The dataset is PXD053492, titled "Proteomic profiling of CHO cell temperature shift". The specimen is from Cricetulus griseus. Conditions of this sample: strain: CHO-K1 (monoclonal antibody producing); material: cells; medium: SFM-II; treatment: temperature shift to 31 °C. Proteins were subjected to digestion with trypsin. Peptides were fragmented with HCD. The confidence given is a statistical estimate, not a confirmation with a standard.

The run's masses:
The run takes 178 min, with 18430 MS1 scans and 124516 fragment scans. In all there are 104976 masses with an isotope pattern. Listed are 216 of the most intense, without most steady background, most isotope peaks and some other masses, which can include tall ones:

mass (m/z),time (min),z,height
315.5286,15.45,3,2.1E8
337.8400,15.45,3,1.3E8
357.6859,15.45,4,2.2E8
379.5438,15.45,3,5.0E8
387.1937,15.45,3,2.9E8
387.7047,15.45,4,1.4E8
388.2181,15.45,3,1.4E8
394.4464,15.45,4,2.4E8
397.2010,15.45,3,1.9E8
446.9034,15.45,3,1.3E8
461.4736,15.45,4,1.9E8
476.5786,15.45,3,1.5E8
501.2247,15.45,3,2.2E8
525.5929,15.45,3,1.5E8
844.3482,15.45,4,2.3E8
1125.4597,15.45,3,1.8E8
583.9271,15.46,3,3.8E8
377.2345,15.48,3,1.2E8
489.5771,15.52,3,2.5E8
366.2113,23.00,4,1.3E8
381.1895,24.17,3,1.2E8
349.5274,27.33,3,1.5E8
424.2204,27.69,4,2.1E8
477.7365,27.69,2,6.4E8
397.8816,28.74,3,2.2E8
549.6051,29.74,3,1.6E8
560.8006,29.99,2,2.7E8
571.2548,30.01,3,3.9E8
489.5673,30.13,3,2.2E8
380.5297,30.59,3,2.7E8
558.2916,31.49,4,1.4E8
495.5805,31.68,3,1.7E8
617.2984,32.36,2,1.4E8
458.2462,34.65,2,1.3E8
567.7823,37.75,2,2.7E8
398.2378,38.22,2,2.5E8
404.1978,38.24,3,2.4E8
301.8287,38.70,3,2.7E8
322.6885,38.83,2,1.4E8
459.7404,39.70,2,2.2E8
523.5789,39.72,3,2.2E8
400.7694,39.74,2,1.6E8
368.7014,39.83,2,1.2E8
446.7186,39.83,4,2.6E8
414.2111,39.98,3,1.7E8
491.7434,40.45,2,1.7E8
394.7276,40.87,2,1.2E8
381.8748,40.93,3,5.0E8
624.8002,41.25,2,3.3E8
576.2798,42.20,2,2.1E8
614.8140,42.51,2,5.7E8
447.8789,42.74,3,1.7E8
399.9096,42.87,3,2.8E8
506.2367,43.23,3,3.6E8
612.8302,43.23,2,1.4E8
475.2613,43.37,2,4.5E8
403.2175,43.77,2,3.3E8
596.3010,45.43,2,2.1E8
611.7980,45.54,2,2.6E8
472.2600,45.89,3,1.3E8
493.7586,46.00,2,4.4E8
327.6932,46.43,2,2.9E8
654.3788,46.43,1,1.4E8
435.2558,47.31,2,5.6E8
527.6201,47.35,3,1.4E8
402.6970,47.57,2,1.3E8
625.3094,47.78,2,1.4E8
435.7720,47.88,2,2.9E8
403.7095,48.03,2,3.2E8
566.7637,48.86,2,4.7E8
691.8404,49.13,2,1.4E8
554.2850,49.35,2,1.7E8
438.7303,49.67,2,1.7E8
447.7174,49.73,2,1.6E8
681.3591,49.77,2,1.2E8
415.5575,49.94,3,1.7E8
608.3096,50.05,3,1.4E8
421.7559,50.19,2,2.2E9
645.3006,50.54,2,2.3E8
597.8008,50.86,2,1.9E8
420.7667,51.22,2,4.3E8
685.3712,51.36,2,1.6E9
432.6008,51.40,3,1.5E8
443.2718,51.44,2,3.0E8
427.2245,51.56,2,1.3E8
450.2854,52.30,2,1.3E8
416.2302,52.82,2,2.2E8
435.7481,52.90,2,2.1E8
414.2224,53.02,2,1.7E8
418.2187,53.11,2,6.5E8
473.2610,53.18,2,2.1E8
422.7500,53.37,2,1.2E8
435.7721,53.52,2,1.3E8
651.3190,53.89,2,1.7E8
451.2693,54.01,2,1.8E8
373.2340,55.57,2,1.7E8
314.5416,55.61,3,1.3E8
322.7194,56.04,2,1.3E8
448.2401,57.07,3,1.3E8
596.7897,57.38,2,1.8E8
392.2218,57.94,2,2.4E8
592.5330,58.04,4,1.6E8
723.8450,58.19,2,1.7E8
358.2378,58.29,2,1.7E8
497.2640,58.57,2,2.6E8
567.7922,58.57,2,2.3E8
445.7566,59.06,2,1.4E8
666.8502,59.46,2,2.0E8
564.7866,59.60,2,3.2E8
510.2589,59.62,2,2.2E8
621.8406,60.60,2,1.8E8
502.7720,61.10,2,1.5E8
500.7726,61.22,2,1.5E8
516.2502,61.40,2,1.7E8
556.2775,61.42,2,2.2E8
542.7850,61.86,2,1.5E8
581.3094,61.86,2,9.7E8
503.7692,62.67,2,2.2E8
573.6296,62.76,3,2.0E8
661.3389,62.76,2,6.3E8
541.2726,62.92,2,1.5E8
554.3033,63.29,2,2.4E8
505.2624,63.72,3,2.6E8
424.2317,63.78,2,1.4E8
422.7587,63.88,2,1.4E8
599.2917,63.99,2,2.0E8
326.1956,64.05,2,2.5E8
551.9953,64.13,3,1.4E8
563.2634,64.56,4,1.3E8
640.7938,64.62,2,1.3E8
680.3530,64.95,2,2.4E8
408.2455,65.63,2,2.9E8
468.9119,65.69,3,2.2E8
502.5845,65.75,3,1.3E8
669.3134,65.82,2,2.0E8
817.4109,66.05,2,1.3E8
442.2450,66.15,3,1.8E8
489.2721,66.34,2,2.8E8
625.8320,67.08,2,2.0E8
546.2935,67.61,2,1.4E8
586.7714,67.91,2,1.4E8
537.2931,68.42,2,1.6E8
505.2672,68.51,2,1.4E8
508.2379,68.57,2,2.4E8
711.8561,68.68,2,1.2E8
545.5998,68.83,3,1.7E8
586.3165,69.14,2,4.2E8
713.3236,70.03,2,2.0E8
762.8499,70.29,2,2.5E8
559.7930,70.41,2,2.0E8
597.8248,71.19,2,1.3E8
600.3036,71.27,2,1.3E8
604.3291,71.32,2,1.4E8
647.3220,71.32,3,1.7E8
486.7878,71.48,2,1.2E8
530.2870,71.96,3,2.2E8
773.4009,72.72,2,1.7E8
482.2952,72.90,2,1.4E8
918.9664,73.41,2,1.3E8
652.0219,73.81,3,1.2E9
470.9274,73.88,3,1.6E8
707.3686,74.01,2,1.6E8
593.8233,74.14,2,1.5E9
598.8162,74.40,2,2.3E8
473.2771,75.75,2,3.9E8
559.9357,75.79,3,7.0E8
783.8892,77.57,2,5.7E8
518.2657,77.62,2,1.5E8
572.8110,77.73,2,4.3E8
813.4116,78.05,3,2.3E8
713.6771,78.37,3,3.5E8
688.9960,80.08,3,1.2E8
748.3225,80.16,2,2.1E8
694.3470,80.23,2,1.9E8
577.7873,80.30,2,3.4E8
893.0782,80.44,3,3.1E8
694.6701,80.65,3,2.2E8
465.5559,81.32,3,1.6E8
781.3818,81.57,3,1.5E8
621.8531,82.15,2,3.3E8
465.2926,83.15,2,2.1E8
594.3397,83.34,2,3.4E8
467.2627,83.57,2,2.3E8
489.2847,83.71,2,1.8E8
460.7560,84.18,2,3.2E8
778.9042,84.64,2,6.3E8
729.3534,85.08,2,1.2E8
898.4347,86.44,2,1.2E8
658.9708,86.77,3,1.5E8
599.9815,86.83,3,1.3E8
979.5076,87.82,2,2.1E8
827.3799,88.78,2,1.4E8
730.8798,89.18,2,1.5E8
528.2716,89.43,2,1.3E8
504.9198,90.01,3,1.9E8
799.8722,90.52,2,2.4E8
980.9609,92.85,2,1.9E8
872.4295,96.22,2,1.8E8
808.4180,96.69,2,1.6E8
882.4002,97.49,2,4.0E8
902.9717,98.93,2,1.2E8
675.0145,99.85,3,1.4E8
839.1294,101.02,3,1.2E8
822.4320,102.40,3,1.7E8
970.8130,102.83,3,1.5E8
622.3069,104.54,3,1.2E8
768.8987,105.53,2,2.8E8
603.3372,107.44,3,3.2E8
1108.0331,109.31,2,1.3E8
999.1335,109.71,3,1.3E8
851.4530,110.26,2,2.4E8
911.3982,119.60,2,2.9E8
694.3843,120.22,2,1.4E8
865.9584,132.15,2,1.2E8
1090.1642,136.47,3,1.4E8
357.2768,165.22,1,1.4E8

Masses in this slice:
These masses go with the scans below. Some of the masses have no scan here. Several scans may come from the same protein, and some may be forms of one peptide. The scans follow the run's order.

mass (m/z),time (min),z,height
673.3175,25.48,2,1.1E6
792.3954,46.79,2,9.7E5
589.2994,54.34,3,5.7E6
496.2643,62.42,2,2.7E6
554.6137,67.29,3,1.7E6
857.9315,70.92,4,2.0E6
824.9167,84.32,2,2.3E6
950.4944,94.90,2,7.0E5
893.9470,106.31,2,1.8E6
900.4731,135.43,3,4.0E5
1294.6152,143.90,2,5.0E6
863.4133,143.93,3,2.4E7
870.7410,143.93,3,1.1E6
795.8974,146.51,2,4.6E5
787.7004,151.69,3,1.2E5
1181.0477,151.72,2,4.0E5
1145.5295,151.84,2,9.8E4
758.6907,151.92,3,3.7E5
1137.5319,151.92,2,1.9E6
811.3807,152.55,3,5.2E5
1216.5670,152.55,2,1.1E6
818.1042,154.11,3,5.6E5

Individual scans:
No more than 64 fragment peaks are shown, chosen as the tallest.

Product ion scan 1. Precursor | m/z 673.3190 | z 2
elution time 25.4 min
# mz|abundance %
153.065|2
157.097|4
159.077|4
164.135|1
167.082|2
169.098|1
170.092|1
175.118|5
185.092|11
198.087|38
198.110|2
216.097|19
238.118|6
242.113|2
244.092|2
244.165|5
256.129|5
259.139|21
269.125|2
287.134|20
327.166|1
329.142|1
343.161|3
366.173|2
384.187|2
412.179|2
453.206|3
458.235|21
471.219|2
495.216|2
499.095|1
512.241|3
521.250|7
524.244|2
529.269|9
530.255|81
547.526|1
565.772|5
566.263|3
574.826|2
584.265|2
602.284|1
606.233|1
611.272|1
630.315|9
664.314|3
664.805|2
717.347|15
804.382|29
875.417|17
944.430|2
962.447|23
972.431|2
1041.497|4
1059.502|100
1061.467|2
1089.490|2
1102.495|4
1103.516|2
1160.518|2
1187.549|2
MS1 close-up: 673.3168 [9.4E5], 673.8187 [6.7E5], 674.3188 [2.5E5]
Peaks accounted for:
y1	175.118
y4	458.235
y5	529.269
y6	630.315
y7	717.347
y8	804.382
y9	875.417
y10	962.447
y11	1059.502
y11^2	530.255
y12^2	565.772
y13	1187.549
b2	159.077
b3	216.097
b4	287.134
b5	384.187
b6	471.219
y5-NH3	512.241
y10-H2O	944.430
y11-H2O	1041.497
y11-H2O^2	521.250
b3-H2O	198.087
b4-H2O	269.125
b5-H2O	366.173
b6-H2O	453.206
b7-H2O	524.244
b8-H2O	611.272
a4	259.139
parent-H2O^2	664.314
parent-NH3^2	664.805
int PS-CO	157.097
int PS-H2O	167.082
int AP	169.098
int PS	185.092
int APS-H2O	238.118
int APS	256.129
int APSA	327.166
int PSAS	343.161
Proposed peptides: {"ASGAPSASSTAPGER": "99%"}
From: Negative elongation factor complex member B (A0A8C2M7C9)

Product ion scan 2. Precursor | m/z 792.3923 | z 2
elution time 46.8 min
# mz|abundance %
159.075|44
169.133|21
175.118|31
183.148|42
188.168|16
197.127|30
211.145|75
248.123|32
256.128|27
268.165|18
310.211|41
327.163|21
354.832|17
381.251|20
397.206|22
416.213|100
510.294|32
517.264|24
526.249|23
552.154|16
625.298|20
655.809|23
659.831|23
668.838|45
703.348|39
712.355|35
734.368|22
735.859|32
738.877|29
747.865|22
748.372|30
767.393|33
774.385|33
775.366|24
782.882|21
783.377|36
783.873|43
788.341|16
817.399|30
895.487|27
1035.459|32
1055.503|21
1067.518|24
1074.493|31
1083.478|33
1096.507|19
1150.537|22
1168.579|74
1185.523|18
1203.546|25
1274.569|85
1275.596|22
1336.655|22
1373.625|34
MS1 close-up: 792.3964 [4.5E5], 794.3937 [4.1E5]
Peaks accounted for:
y3	248.123
y5	416.213
y6	517.264
y9	817.399
y11	1074.493
y12	1203.546
y13	1274.569
y15^2	735.859
b2	211.145
b3	310.211
b4	381.251
b5	510.294
b7	767.393
b8	895.487
b10	1067.518
b11	1168.579
b13	1336.655
b13^2	668.838
b14^2	712.355
b15^2	747.865
y12-H2O	1185.523
b13-H2O^2	659.831
b14-H2O^2	703.348
b15-H2O^2	738.877
a2	183.148
parent-NH3^2	783.873
int AS	159.075
int PV-CO	169.133
int PV	197.127
int PAS	256.128
int PVA	268.165
int PASA	327.163
int PVAE	397.206
int PVAEE	526.249
b15^2 isotope	748.372
Proposed peptides: {"LPVAEEQKGDTPASAA": "99%"}
From: MICOS complex subunit MIC60 (Immt, A0A9J7JX72)

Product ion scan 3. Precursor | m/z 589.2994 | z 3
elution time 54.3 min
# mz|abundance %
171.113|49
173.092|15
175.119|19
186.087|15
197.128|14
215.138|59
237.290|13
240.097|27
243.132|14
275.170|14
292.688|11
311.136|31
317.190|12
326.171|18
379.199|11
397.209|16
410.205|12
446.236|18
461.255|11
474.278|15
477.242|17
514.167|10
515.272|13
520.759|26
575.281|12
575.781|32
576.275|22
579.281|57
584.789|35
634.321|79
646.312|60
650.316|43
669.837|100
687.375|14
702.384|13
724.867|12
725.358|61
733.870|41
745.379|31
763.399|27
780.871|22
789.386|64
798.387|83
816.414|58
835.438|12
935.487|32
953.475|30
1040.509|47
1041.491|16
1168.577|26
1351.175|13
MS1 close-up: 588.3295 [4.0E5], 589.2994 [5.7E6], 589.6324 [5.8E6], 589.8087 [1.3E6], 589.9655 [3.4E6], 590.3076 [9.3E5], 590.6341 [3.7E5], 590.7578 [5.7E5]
Peaks accounted for:
y1	175.119
y3	317.190
y4	446.236
y5	575.281
y6	646.312
y7	745.379
y8	816.414
y9	953.475
y9^2	477.242
y10	1040.509
y10^2	520.759
y11	1168.577
y11^2	584.789
y12^2	634.321
y13^2	669.837
y14^2	733.870
y15^2	798.387
b2	171.113
b14^2	725.358
y11-H2O^2	575.781
y11-NH3^2	576.275
y14-H2O^2	724.867
y15-H2O^2	789.386
b4-H2O	410.205
Proposed peptides: {"GIEQAVQSHAVAEEAAR": "99%"}
From: MICOS complex subunit MIC60 (Immt, A0A9J7JX72)
Likely interfering peptide: EITALAPSTM[Oxidation]K (2+, m/z 589.31): b2 243.132, y5 579.281, y6 650.316, y7 763.399, y9 935.487

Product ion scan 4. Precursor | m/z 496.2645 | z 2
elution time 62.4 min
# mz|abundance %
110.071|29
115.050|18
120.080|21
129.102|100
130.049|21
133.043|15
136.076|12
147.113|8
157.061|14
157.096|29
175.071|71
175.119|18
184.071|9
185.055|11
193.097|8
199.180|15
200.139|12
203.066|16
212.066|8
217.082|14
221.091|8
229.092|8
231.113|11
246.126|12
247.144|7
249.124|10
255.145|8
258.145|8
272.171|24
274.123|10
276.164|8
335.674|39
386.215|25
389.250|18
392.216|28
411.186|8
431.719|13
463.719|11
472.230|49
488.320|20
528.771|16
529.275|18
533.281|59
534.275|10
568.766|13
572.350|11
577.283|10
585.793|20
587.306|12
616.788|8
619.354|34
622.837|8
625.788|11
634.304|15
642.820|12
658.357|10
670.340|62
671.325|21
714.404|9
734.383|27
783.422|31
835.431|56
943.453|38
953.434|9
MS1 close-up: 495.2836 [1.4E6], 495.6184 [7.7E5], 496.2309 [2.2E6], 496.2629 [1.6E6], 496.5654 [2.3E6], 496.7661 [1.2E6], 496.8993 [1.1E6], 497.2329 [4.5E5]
Peaks accounted for:
y1	175.119
y2	276.164
y3	389.250
y4	488.320
y5	619.354
y6	734.383
y7	835.431
b2	157.096
b3	258.145
a2	129.102
Proposed peptides: {"GVTDMVITR": "99%"}
From: 2-oxoglutarate and iron-dependent oxygenase domain-containing protein 3 isoform X1 (Ogfod3, A0A9J7GA71)
Likely interfering peptide: DSNNLC[Carbamidomethyl]LHFNPR (3+, m/z 496.23): b2 203.066, y2 272.171, y3 386.215, y4 533.281, y5 670.340, y6 783.422, y7 943.453

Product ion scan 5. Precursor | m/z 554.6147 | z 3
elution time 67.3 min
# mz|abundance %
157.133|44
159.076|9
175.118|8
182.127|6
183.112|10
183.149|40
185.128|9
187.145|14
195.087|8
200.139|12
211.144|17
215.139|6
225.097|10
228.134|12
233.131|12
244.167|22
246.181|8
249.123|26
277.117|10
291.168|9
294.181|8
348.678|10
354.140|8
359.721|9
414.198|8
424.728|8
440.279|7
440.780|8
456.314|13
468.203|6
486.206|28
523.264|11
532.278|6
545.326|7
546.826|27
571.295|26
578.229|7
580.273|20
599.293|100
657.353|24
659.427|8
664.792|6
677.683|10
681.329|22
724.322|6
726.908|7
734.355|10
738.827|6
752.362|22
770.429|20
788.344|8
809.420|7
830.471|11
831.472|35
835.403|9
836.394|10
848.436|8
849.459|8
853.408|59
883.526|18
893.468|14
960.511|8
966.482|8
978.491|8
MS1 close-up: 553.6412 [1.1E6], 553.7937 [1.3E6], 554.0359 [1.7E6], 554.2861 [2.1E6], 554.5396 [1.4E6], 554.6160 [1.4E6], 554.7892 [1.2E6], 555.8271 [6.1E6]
Peaks accounted for:
y3	291.168
y5	523.264
y6	580.273
y7	681.329
y8	752.362
y9	853.408
y10	966.482
y11^2	532.278
b2	195.087
b5	486.206
b6	599.293
b7^2	348.678
b8	809.420
y8-H2O	734.355
y9-H2O	835.403
y9-NH3	836.394
b5-H2O	468.203
a6	571.295
Proposed peptides: {"HGFSGIPITATGTMGSK": "99%"}
From: Inosine-5'-monophosphate dehydrogenase (Impdh1, A0A9J7F4T8)

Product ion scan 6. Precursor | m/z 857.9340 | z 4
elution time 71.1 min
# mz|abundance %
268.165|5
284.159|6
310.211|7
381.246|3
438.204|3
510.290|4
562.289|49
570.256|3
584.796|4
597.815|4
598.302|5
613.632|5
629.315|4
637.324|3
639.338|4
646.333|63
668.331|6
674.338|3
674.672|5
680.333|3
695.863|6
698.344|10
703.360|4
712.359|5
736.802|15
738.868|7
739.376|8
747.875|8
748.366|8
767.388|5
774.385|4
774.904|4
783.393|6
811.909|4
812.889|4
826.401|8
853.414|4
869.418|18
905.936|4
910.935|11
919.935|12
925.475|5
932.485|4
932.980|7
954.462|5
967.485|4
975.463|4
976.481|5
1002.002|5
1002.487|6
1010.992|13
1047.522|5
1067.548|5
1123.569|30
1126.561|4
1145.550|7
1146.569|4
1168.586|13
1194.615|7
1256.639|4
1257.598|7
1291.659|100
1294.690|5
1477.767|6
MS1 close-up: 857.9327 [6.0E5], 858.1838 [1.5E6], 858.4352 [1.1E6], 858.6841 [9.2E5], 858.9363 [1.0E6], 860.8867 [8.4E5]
Relative to scan 2, the neutral mass is about 1844.94 Da heavier. The peaks in common include that scan's b3, b4, b5, b7, b11, b14^2 and b15^2.
Peaks accounted for:
y6	698.344
y7	826.401
y8	925.475
y10	1123.569
y10^2	562.289
y11	1194.615
y11^2	597.815
y12	1291.659
y12^2	646.333
y13^2	695.863
y14	1477.767
y14^2	739.376
y18^2	932.485
b3	310.211
b4	381.246
b5	510.290
b6	639.338
b7	767.388
b10	1067.548
b11	1168.586
b11^2	584.796
b14^2	712.359
b15^2	747.875
b16^2	783.393
b17^2	811.909
b18^2	869.418
b19^2	919.935
b20^2	976.481
y6-H2O	680.333
y12-H2O^2	637.324
b14-H2O^2	703.360
b15-H2O^2	738.868
b16-H2O^2	774.385
b19-H2O^2	910.935
b20-H2O^2	967.485
b21-H2O^2	1010.992
int PVA	268.165
int SVP	284.159
y18^2 isotope	932.980
Proposed peptides: {"LPVAEEQKGDTPASAAGDTLSVPAPTVQHEDAVK": "98%"}
From: MICOS complex subunit MIC60 (Immt, A0A9J7JX72)

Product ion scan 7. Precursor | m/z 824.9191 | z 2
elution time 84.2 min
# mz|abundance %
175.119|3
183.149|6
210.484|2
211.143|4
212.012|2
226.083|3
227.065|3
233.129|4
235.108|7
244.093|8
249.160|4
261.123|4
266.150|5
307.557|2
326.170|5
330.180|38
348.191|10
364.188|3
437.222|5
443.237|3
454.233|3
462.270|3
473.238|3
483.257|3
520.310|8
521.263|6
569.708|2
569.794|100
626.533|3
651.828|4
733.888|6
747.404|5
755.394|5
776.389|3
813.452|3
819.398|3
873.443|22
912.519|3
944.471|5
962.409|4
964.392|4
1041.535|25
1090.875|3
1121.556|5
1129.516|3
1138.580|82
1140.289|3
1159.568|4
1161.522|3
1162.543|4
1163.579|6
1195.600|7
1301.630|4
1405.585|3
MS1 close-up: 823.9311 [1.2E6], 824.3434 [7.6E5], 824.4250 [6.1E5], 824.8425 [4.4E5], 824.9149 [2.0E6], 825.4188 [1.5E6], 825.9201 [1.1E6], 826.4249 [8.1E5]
Peaks accounted for:
y1	175.119
y4	462.270
y8^2	437.222
y9	944.471
y10	1041.535
y10^2	521.263
y11	1138.580
y11^2	569.794
y12	1301.630
b2	235.108
b3	348.191
b7	776.389
b8	873.443
y11-NH3	1121.556
b3-H2O	330.180
int YP-CO	233.129
int YP	261.123
int PPA	266.150
Proposed peptides: {"FSIYPPAPGQESSLR": "99%"}
From: Small ribosomal subunit protein uS11m (Mrps11, G3IHZ9)

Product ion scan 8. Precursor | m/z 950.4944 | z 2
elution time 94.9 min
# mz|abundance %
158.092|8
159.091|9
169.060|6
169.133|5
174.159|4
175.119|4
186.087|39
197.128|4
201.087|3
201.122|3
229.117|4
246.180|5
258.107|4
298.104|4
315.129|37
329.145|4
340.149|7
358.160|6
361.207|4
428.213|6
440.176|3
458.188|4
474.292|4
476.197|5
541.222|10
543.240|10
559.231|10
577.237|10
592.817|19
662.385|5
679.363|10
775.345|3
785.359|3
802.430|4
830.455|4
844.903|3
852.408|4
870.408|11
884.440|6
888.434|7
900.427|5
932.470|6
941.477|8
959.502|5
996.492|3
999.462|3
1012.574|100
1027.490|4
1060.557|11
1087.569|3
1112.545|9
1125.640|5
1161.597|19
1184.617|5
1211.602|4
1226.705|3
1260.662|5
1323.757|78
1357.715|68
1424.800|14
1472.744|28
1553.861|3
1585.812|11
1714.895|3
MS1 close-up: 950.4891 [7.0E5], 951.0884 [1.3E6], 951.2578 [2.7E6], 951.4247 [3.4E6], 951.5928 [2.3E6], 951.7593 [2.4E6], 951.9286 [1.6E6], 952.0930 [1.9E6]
Peaks accounted for:
y1	175.119
y8	802.430
y10	1012.574
y11	1125.640
y12	1226.705
y13	1323.757
y13^2	662.385
y14	1424.800
y15	1553.861
b5	476.197
b6	577.237
b8	775.345
b9	888.434
y1-NH3	158.092
b3-H2O	258.107
b4-H2O	329.145
b5-H2O	458.188
b6-H2O	559.231
b9-H2O	870.408
Proposed peptides: {"TSSAETPTIPLGSAVEAIR": "90%"}
From: MICOS complex subunit MIC60 (Immt, A0A9J7JX72)
Likely interfering peptide: NAELDPVTTEEQVLDVK (2+, m/z 950.48): b2 186.087, y2 246.180, b3 315.129, y3 361.207, b4 428.213, y4 474.292, b5 543.240, y7 830.455, y8 959.502, y10 1161.597, y11 1260.662, y12 1357.715, y13 1472.744

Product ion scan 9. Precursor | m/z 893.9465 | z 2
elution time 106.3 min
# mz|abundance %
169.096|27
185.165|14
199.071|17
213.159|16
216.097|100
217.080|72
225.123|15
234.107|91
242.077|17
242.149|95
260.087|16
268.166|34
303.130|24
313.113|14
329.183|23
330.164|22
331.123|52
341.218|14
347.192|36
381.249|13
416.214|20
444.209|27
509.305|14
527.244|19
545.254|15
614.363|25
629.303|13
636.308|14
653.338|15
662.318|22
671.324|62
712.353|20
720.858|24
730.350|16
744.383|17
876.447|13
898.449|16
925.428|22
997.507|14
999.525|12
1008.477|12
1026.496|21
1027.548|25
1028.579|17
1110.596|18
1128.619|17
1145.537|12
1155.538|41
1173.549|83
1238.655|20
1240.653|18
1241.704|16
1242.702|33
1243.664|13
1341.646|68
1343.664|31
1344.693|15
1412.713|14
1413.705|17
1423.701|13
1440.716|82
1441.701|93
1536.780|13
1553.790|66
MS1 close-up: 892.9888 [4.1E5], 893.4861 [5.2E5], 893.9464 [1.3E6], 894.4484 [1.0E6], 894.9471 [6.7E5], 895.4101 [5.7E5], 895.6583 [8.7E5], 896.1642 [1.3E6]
Peaks accounted for:
y3	234.107
y4	347.192
y10	1110.596
b11	1341.646
b11^2	671.324
b12	1440.716
b12^2	720.858
b13	1553.790
y3-H2O	216.097
y4-H2O	329.183
b11-H2O^2	662.318
b12-NH3	1423.701
b12-NH3^2	712.353
b13-NH3	1536.780
a12	1412.713
a12 isotope	1413.705
Proposed peptides: {"TIPYSDKLFEM[Oxidation]VLGSA": "55%"}
From: MICOS complex subunit MIC60 (Immt, A0A9J7JX72), if the peptide is right

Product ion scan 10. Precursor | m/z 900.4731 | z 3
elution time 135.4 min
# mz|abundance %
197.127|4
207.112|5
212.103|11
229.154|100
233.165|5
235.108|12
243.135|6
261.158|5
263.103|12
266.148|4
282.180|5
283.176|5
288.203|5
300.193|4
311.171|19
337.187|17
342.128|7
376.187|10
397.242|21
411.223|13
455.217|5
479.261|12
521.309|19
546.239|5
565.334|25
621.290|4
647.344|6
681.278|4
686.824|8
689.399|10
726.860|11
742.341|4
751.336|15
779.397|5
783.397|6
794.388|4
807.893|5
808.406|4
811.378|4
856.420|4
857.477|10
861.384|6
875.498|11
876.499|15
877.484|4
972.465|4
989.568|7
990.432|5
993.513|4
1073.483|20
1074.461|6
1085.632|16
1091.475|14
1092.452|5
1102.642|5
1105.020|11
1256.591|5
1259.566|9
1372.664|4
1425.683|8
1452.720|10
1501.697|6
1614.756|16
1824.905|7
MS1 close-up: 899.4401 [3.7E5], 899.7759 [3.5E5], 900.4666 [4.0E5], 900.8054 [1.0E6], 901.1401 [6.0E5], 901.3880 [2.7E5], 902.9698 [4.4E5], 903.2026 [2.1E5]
Peaks accounted for:
y2	229.154
y3	300.193
y4	397.242
y6	565.334
y9	875.498
y11	1085.632
b8	861.384
b9	990.432
b10	1091.475
b10^2	546.239
b12	1259.566
b13	1372.664
b13^2	686.824
b14	1501.697
b14^2	751.336
b15	1614.756
b15^2	807.893
b16^2	856.420
b17	1824.905
y3-H2O	282.180
b6-H3PO4^2	311.171
b10-H3PO4	993.513
b10-H2O	1073.483
b10-NH3	1074.461
b12-H2O^2	621.290
b14-H2O^2	742.341
int VP	197.127
int PN	212.103
int LE	243.135
int PAP	266.148
int PAPA	337.187
int PALE	411.223
int PNVPA	479.261
int PLPNV	521.309
Proposed peptides: {"KPS[Phospho]PTQAAETPALELPLPNVPAPAPL": "80%", "KPSPT[Phospho]QAAETPALELPLPNVPAPAPL": "5%"}
Too few site-determining ions to place the modification firmly.
From: Negative elongation factor complex member B (A0A8C2M7C9)

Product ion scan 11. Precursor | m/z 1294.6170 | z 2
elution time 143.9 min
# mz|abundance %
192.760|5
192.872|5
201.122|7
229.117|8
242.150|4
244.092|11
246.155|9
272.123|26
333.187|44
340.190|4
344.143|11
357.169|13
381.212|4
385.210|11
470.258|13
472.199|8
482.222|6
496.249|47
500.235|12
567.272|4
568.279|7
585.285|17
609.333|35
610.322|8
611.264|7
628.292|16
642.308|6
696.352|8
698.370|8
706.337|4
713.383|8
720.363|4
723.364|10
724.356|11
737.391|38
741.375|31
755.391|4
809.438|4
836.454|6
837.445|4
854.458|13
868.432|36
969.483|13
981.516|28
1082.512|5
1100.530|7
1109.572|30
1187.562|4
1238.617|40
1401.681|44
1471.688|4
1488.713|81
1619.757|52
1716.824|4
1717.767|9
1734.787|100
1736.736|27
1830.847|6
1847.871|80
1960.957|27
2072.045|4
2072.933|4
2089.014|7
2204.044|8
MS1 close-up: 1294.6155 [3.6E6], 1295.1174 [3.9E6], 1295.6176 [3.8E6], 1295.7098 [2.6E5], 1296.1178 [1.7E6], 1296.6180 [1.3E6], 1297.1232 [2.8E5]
Peaks accounted for:
y2	246.155
y3	333.187
y4	496.249
y5	609.333
y6	737.391
y7	868.432
y8	981.516
y9	1109.572
y10	1238.617
y11	1401.681
y12	1488.713
y13	1619.757
y14	1734.787
y15	1847.871
y16	1960.957
y17	2089.014
y18	2204.044
b3	272.123
b4	385.210
b5	500.235
b6	628.292
b7	741.375
b8	854.458
b9	969.483
b10	1100.530
b11	1187.562
y6-NH3	720.363
y12-NH3	1471.688
y14-NH3	1717.767
y15-NH3	1830.847
b5-H2O	482.222
b6-NH3	611.264
b7-H2O	723.364
b7-NH3	724.356
b8-H2O	836.454
b10-H2O	1082.512
a7	713.383
int DL-CO	201.122
int DL	229.117
int QL	242.150
int DQ	244.092
int DLD	344.143
int LDQL	470.258
int DLDQ	472.199
Proposed peptides: {"GVDLDQLLDMSYEQLMQLYSAR": "99%"}
From: 40S ribosomal protein S15 (Rps15, A0A8C2LFJ8)

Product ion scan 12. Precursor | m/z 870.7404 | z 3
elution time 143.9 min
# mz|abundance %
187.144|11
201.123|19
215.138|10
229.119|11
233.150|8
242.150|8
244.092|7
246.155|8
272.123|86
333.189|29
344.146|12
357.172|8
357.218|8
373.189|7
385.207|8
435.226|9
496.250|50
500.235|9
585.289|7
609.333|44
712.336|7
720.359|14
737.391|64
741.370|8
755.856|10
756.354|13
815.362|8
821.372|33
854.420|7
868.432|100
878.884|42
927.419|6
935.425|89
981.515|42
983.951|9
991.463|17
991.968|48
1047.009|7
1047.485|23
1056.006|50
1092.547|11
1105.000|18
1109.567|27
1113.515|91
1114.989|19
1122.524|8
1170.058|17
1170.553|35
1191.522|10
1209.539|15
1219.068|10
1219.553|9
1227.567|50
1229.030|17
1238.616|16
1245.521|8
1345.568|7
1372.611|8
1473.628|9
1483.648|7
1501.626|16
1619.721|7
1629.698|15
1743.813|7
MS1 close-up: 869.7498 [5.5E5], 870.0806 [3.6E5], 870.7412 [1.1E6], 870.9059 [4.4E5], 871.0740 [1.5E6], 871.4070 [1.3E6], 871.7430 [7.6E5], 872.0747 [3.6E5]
Relative to scan 11, this peptide measures about 21.98 Da heavier. Shared peaks include that scan's y3, y4, y5, y6, y7, y8, y9 and y10. Moved by the same mass: that scan's b9 to 991.463, b10 to 1122.524, b11 to 1209.539.
Peaks accounted for:
y2	246.155
y3	333.189
y4	496.250
y5	609.333
y6	737.391
y7	868.432
y8	981.515
y9	1109.567
y10	1238.616
y14^2	878.884
y15^2	935.425
y16^2	991.968
y17^2	1056.006
y18^2	1113.515
y19^2	1170.058
y20^2	1227.567
b3	272.123
b4	385.207
b5	500.235
b7	741.370
b9	991.463
b10	1122.524
b11	1209.539
b12	1372.611
b13	1501.626
b14	1629.698
y6-NH3	720.359
y9-NH3	1092.547
y17-NH3^2	1047.485
y18-NH3^2	1105.000
y20-NH3^2	1219.068
b11-H2O	1191.522
b13-H2O	1483.648
int DL-CO	201.123
int DL	229.119
int QL	242.150
int DQ	244.092
int DLD	344.146
int QLM	373.189
y19^2 isotope	1170.553
Proposed peptides: {"GVDLDQLLDMSYEQLMQLYSAR with a sodium ion in place of a proton (+21.982 Da); the site is not settled": "90%"}
From: 40S ribosomal protein S15 (Rps15, A0A8C2LFJ8)

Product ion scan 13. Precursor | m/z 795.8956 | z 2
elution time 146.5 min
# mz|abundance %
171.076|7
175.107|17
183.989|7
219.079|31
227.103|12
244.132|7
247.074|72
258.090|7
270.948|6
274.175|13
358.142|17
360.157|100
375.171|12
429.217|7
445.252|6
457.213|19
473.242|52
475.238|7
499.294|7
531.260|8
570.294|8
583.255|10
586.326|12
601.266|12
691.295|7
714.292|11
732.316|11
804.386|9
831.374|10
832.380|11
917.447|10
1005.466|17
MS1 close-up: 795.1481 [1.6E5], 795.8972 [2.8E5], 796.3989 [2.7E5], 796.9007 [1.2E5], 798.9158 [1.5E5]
Peaks accounted for:
y2	175.107
y3	274.175
y10	1005.466
b2	247.074
b3	360.157
b4	473.242
b5	586.326
y6-H2O	531.260
a2	219.079
int PE	227.103
int PEM	358.142
int MVGS	375.171
int PEMV	457.213
int PEMVGS	601.266
Proposed peptides: {"DMIILPEMVGSMVGV": "90%"}
From: 40S ribosomal protein S15 (Rps15, A0A8C2LFJ8)

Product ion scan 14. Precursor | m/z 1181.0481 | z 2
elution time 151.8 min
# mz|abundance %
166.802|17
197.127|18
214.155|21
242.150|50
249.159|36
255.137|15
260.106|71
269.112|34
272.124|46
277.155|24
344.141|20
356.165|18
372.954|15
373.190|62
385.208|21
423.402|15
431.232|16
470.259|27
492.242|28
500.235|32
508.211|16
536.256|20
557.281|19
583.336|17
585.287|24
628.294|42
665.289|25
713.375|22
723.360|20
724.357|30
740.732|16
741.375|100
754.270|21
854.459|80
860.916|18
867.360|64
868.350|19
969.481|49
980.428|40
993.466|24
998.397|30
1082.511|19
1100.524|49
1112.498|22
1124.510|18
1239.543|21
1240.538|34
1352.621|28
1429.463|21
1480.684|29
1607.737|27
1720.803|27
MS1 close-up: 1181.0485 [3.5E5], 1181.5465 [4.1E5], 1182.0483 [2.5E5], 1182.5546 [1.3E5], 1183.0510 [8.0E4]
Against scan 11, this peptide measures about 227.14 Da lighter. The peaks in common include scan 11's b3, b4, b5, b6, b7, b8, b9 and b10. Moved by the same mass: that scan's y4 to 269.112 (y2 here).
Peaks accounted for:
y2	269.112
b3	272.124
b4	385.208
b5	500.235
b6	628.294
b7	741.375
b8	854.459
b9	969.481
b10	1100.524
b14	1607.737
b15	1720.803
y4-H2O	492.242
y8-H2O	993.466
b7-H2O	723.360
b7-NH3	724.357
b10-H2O	1082.511
int QLM	373.190
int LDQL	470.259
int MQLY	536.256
Proposed peptides: {"GVDLDQLLDMSYEQLMQLYS": "99%"}
From: 40S ribosomal protein S15 (Rps15, A0A8C2LFJ8)

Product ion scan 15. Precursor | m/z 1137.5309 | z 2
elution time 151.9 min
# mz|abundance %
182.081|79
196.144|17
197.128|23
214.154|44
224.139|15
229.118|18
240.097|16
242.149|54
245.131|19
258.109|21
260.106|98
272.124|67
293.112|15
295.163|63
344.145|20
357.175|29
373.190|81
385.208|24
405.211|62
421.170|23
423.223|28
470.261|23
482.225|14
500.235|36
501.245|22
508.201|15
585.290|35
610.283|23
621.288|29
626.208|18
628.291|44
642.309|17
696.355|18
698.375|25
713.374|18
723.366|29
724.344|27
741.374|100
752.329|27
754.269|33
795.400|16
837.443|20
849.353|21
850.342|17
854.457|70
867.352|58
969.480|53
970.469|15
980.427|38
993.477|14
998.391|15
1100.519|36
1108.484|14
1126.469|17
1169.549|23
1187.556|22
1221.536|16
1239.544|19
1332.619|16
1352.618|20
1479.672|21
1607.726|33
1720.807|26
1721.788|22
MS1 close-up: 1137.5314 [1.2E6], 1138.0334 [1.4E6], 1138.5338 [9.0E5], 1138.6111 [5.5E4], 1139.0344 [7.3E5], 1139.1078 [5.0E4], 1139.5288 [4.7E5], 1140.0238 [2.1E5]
Against scan 14, the neutral mass is about 87.03 Da lighter. Recurring here: that scan's b5, b6, b7, b8, b9, b10, b14 and b15. Shifted by that mass: scan 14's y2 to 182.081 (y1 here).
Peaks accounted for:
y1	182.081
y2	295.163
y3	423.223
y6	795.400
b3	272.124
b4	385.208
b5	500.235
b6	628.291
b7	741.374
b8	854.457
b9	969.480
b10	1100.519
b11	1187.556
b13	1479.672
b14	1607.726
b15	1720.807
y3-H2O	405.211
b5-H2O	482.225
b6-H2O	610.283
b7-H2O	723.366
b7-NH3	724.344
b8-NH3	837.443
b11-H2O	1169.549
b12-H2O	1332.619
int QL-CO	214.154
int DL	229.118
int EQ-H2O	240.097
int QL	242.149
int LM	245.131
int EQ	258.109
int MQ	260.106
int YE	293.112
int DLD	344.145
int LDQ	357.175
int QLM	373.190
int YEQ	421.170
int LDQL	470.261
int QLMQ	501.245
int SYEQ	508.201
Proposed peptides: {"GVDLDQLLDMSYEQLMQLY": "99%"}
From: 40S ribosomal protein S15 (Rps15, A0A8C2LFJ8)

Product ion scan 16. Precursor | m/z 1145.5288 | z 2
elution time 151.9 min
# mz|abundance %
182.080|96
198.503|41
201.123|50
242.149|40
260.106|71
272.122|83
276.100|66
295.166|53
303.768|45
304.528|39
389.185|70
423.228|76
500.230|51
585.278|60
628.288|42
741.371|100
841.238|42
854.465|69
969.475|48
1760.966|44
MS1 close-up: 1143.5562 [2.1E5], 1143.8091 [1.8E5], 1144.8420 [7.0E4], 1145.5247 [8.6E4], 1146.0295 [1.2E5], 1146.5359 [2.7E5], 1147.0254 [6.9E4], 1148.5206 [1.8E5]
Compared with scan 15, this peptide measures about 16.00 Da heavier. The peaks in common include scan 15's b5, b6, b7, b8, b9, y1, y2 and y3.
Peaks accounted for:
y1	182.080
y2	295.166
y3	423.228
b3	272.122
b5	500.230
b6	628.288
b7	741.371
b8	854.465
b9	969.475
int QL	242.149
int MQ	260.106
Proposed peptides: {"GVDLDQLLDM[Oxidation]SYEQLMQLY": "55%", "GVDLDQLLDMSYEQLM[Oxidation]QLY": "45%"}
Too few site-determining ions to place the modification firmly.
From: 40S ribosomal protein S15 (Rps15, A0A8C2LFJ8)

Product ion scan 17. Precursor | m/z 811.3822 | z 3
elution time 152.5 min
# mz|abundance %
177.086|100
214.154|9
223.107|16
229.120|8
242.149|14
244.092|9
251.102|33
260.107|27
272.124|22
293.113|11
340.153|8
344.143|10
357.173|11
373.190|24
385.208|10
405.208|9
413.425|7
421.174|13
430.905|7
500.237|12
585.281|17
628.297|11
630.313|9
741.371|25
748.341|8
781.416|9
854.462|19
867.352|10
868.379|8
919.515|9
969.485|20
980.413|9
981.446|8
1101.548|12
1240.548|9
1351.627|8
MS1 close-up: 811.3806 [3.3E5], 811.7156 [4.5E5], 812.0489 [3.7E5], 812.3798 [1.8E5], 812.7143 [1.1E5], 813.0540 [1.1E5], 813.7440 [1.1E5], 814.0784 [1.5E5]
Relative to scan 14, this peptide measures about 71.04 Da heavier. Shared peaks include that scan's b3, b4, b5, b6, b7, b8 and b9. Shifted by that mass: that scan's y2 to 340.153 (y3 here).
Peaks accounted for:
y2	177.086
y3	340.153
b3	272.124
b4	385.208
b5	500.237
b6	628.297
b7	741.371
b8	854.462
b9	969.485
int QL-CO	214.154
int SY-CO	223.107
int DL	229.120
int QL	242.149
int DQ	244.092
int SY	251.102
int MQ	260.107
int YE	293.113
int DLD	344.143
int QLM	373.190
int YEQ	421.174
Proposed peptides: {"GVDLDQLLDMSYEQLMQLYSA": "90%"}
From: 40S ribosomal protein S15 (Rps15, A0A8C2LFJ8)

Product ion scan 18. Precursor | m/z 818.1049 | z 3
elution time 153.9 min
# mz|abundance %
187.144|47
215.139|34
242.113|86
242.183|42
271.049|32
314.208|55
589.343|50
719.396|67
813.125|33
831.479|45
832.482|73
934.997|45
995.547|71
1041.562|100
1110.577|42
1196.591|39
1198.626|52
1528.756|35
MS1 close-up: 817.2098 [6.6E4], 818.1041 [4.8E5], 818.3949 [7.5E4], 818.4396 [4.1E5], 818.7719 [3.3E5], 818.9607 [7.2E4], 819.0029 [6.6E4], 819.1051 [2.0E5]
Peaks accounted for: -
Proposed peptides: unassigned

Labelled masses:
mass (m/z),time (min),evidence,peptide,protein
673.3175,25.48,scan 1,ASGAPSASSTAPGER,Negative elongation factor complex member B (A0A8C2M7C9)
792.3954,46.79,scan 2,LPVAEEQKGDTPASAA,Immt
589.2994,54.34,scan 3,GIEQAVQSHAVAEEAAR,Immt
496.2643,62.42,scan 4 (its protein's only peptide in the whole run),GVTDMVITR,Ogfod3 (rests on one peptide)
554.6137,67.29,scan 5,HGFSGIPITATGTMGSK,Impdh1
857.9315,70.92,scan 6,LPVAEEQKGDTPASAAGDTLSVPAPTVQHEDAVK,Immt
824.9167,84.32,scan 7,FSIYPPAPGQESSLR,Mrps11
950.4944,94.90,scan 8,TSSAETPTIPLGSAVEAIR,Immt
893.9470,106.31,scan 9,TIPYSDKLFEM[Oxidation]VLGSA (uncertain),"Immt, if the peptide is right"
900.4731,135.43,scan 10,KPS[Phospho]PTQAAETPALELPLPNVPAPAPL (site uncertain),Negative elongation factor complex member B (A0A8C2M7C9)
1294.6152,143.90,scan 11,GVDLDQLLDMSYEQLMQLYSAR,Rps15
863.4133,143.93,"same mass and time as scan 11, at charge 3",GVDLDQLLDMSYEQLMQLYSAR,Rps15
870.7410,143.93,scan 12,"GVDLDQLLDMSYEQLMQLYSAR and a sodium ion in place of a proton (+21.982 Da), position not fixed by the fragments",Rps15
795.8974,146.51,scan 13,DMIILPEMVGSMVGV,Rps15
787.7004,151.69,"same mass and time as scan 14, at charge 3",GVDLDQLLDMSYEQLMQLYS,Rps15
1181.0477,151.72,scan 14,GVDLDQLLDMSYEQLMQLYS,Rps15
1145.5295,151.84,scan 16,GVDLDQLLDM[Oxidation]SYEQLMQLY (site uncertain),Rps15
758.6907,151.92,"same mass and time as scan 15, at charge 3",GVDLDQLLDMSYEQLMQLY,Rps15
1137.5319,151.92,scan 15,GVDLDQLLDMSYEQLMQLY,Rps15
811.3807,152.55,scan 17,GVDLDQLLDMSYEQLMQLYSA,Rps15
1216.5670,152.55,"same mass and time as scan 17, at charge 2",GVDLDQLLDMSYEQLMQLYSA,Rps15
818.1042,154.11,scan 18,unknown,-

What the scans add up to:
- Scans 1 and 10: 2 peptides of Negative elongation factor complex member B (A0A8C2M7C9). These scans cover residues 22-36 and 606-631 of its 631 residues.
- Scans 2, 3, 6 and 8: 4 peptides of MICOS complex subunit MIC60 (Immt, A0A9J7JX72). These scans cover residues 123-156, 532-548 and 566-584 of its 742 residues. Scan 9 may belong here too.
- Scans 11, 12, 13, 14, 15, 16 and 17: 5 peptides of 40S ribosomal protein S15 (Rps15, A0A8C2LFJ8). These scans cover residues 24-45 and 87-101 of its 150 residues.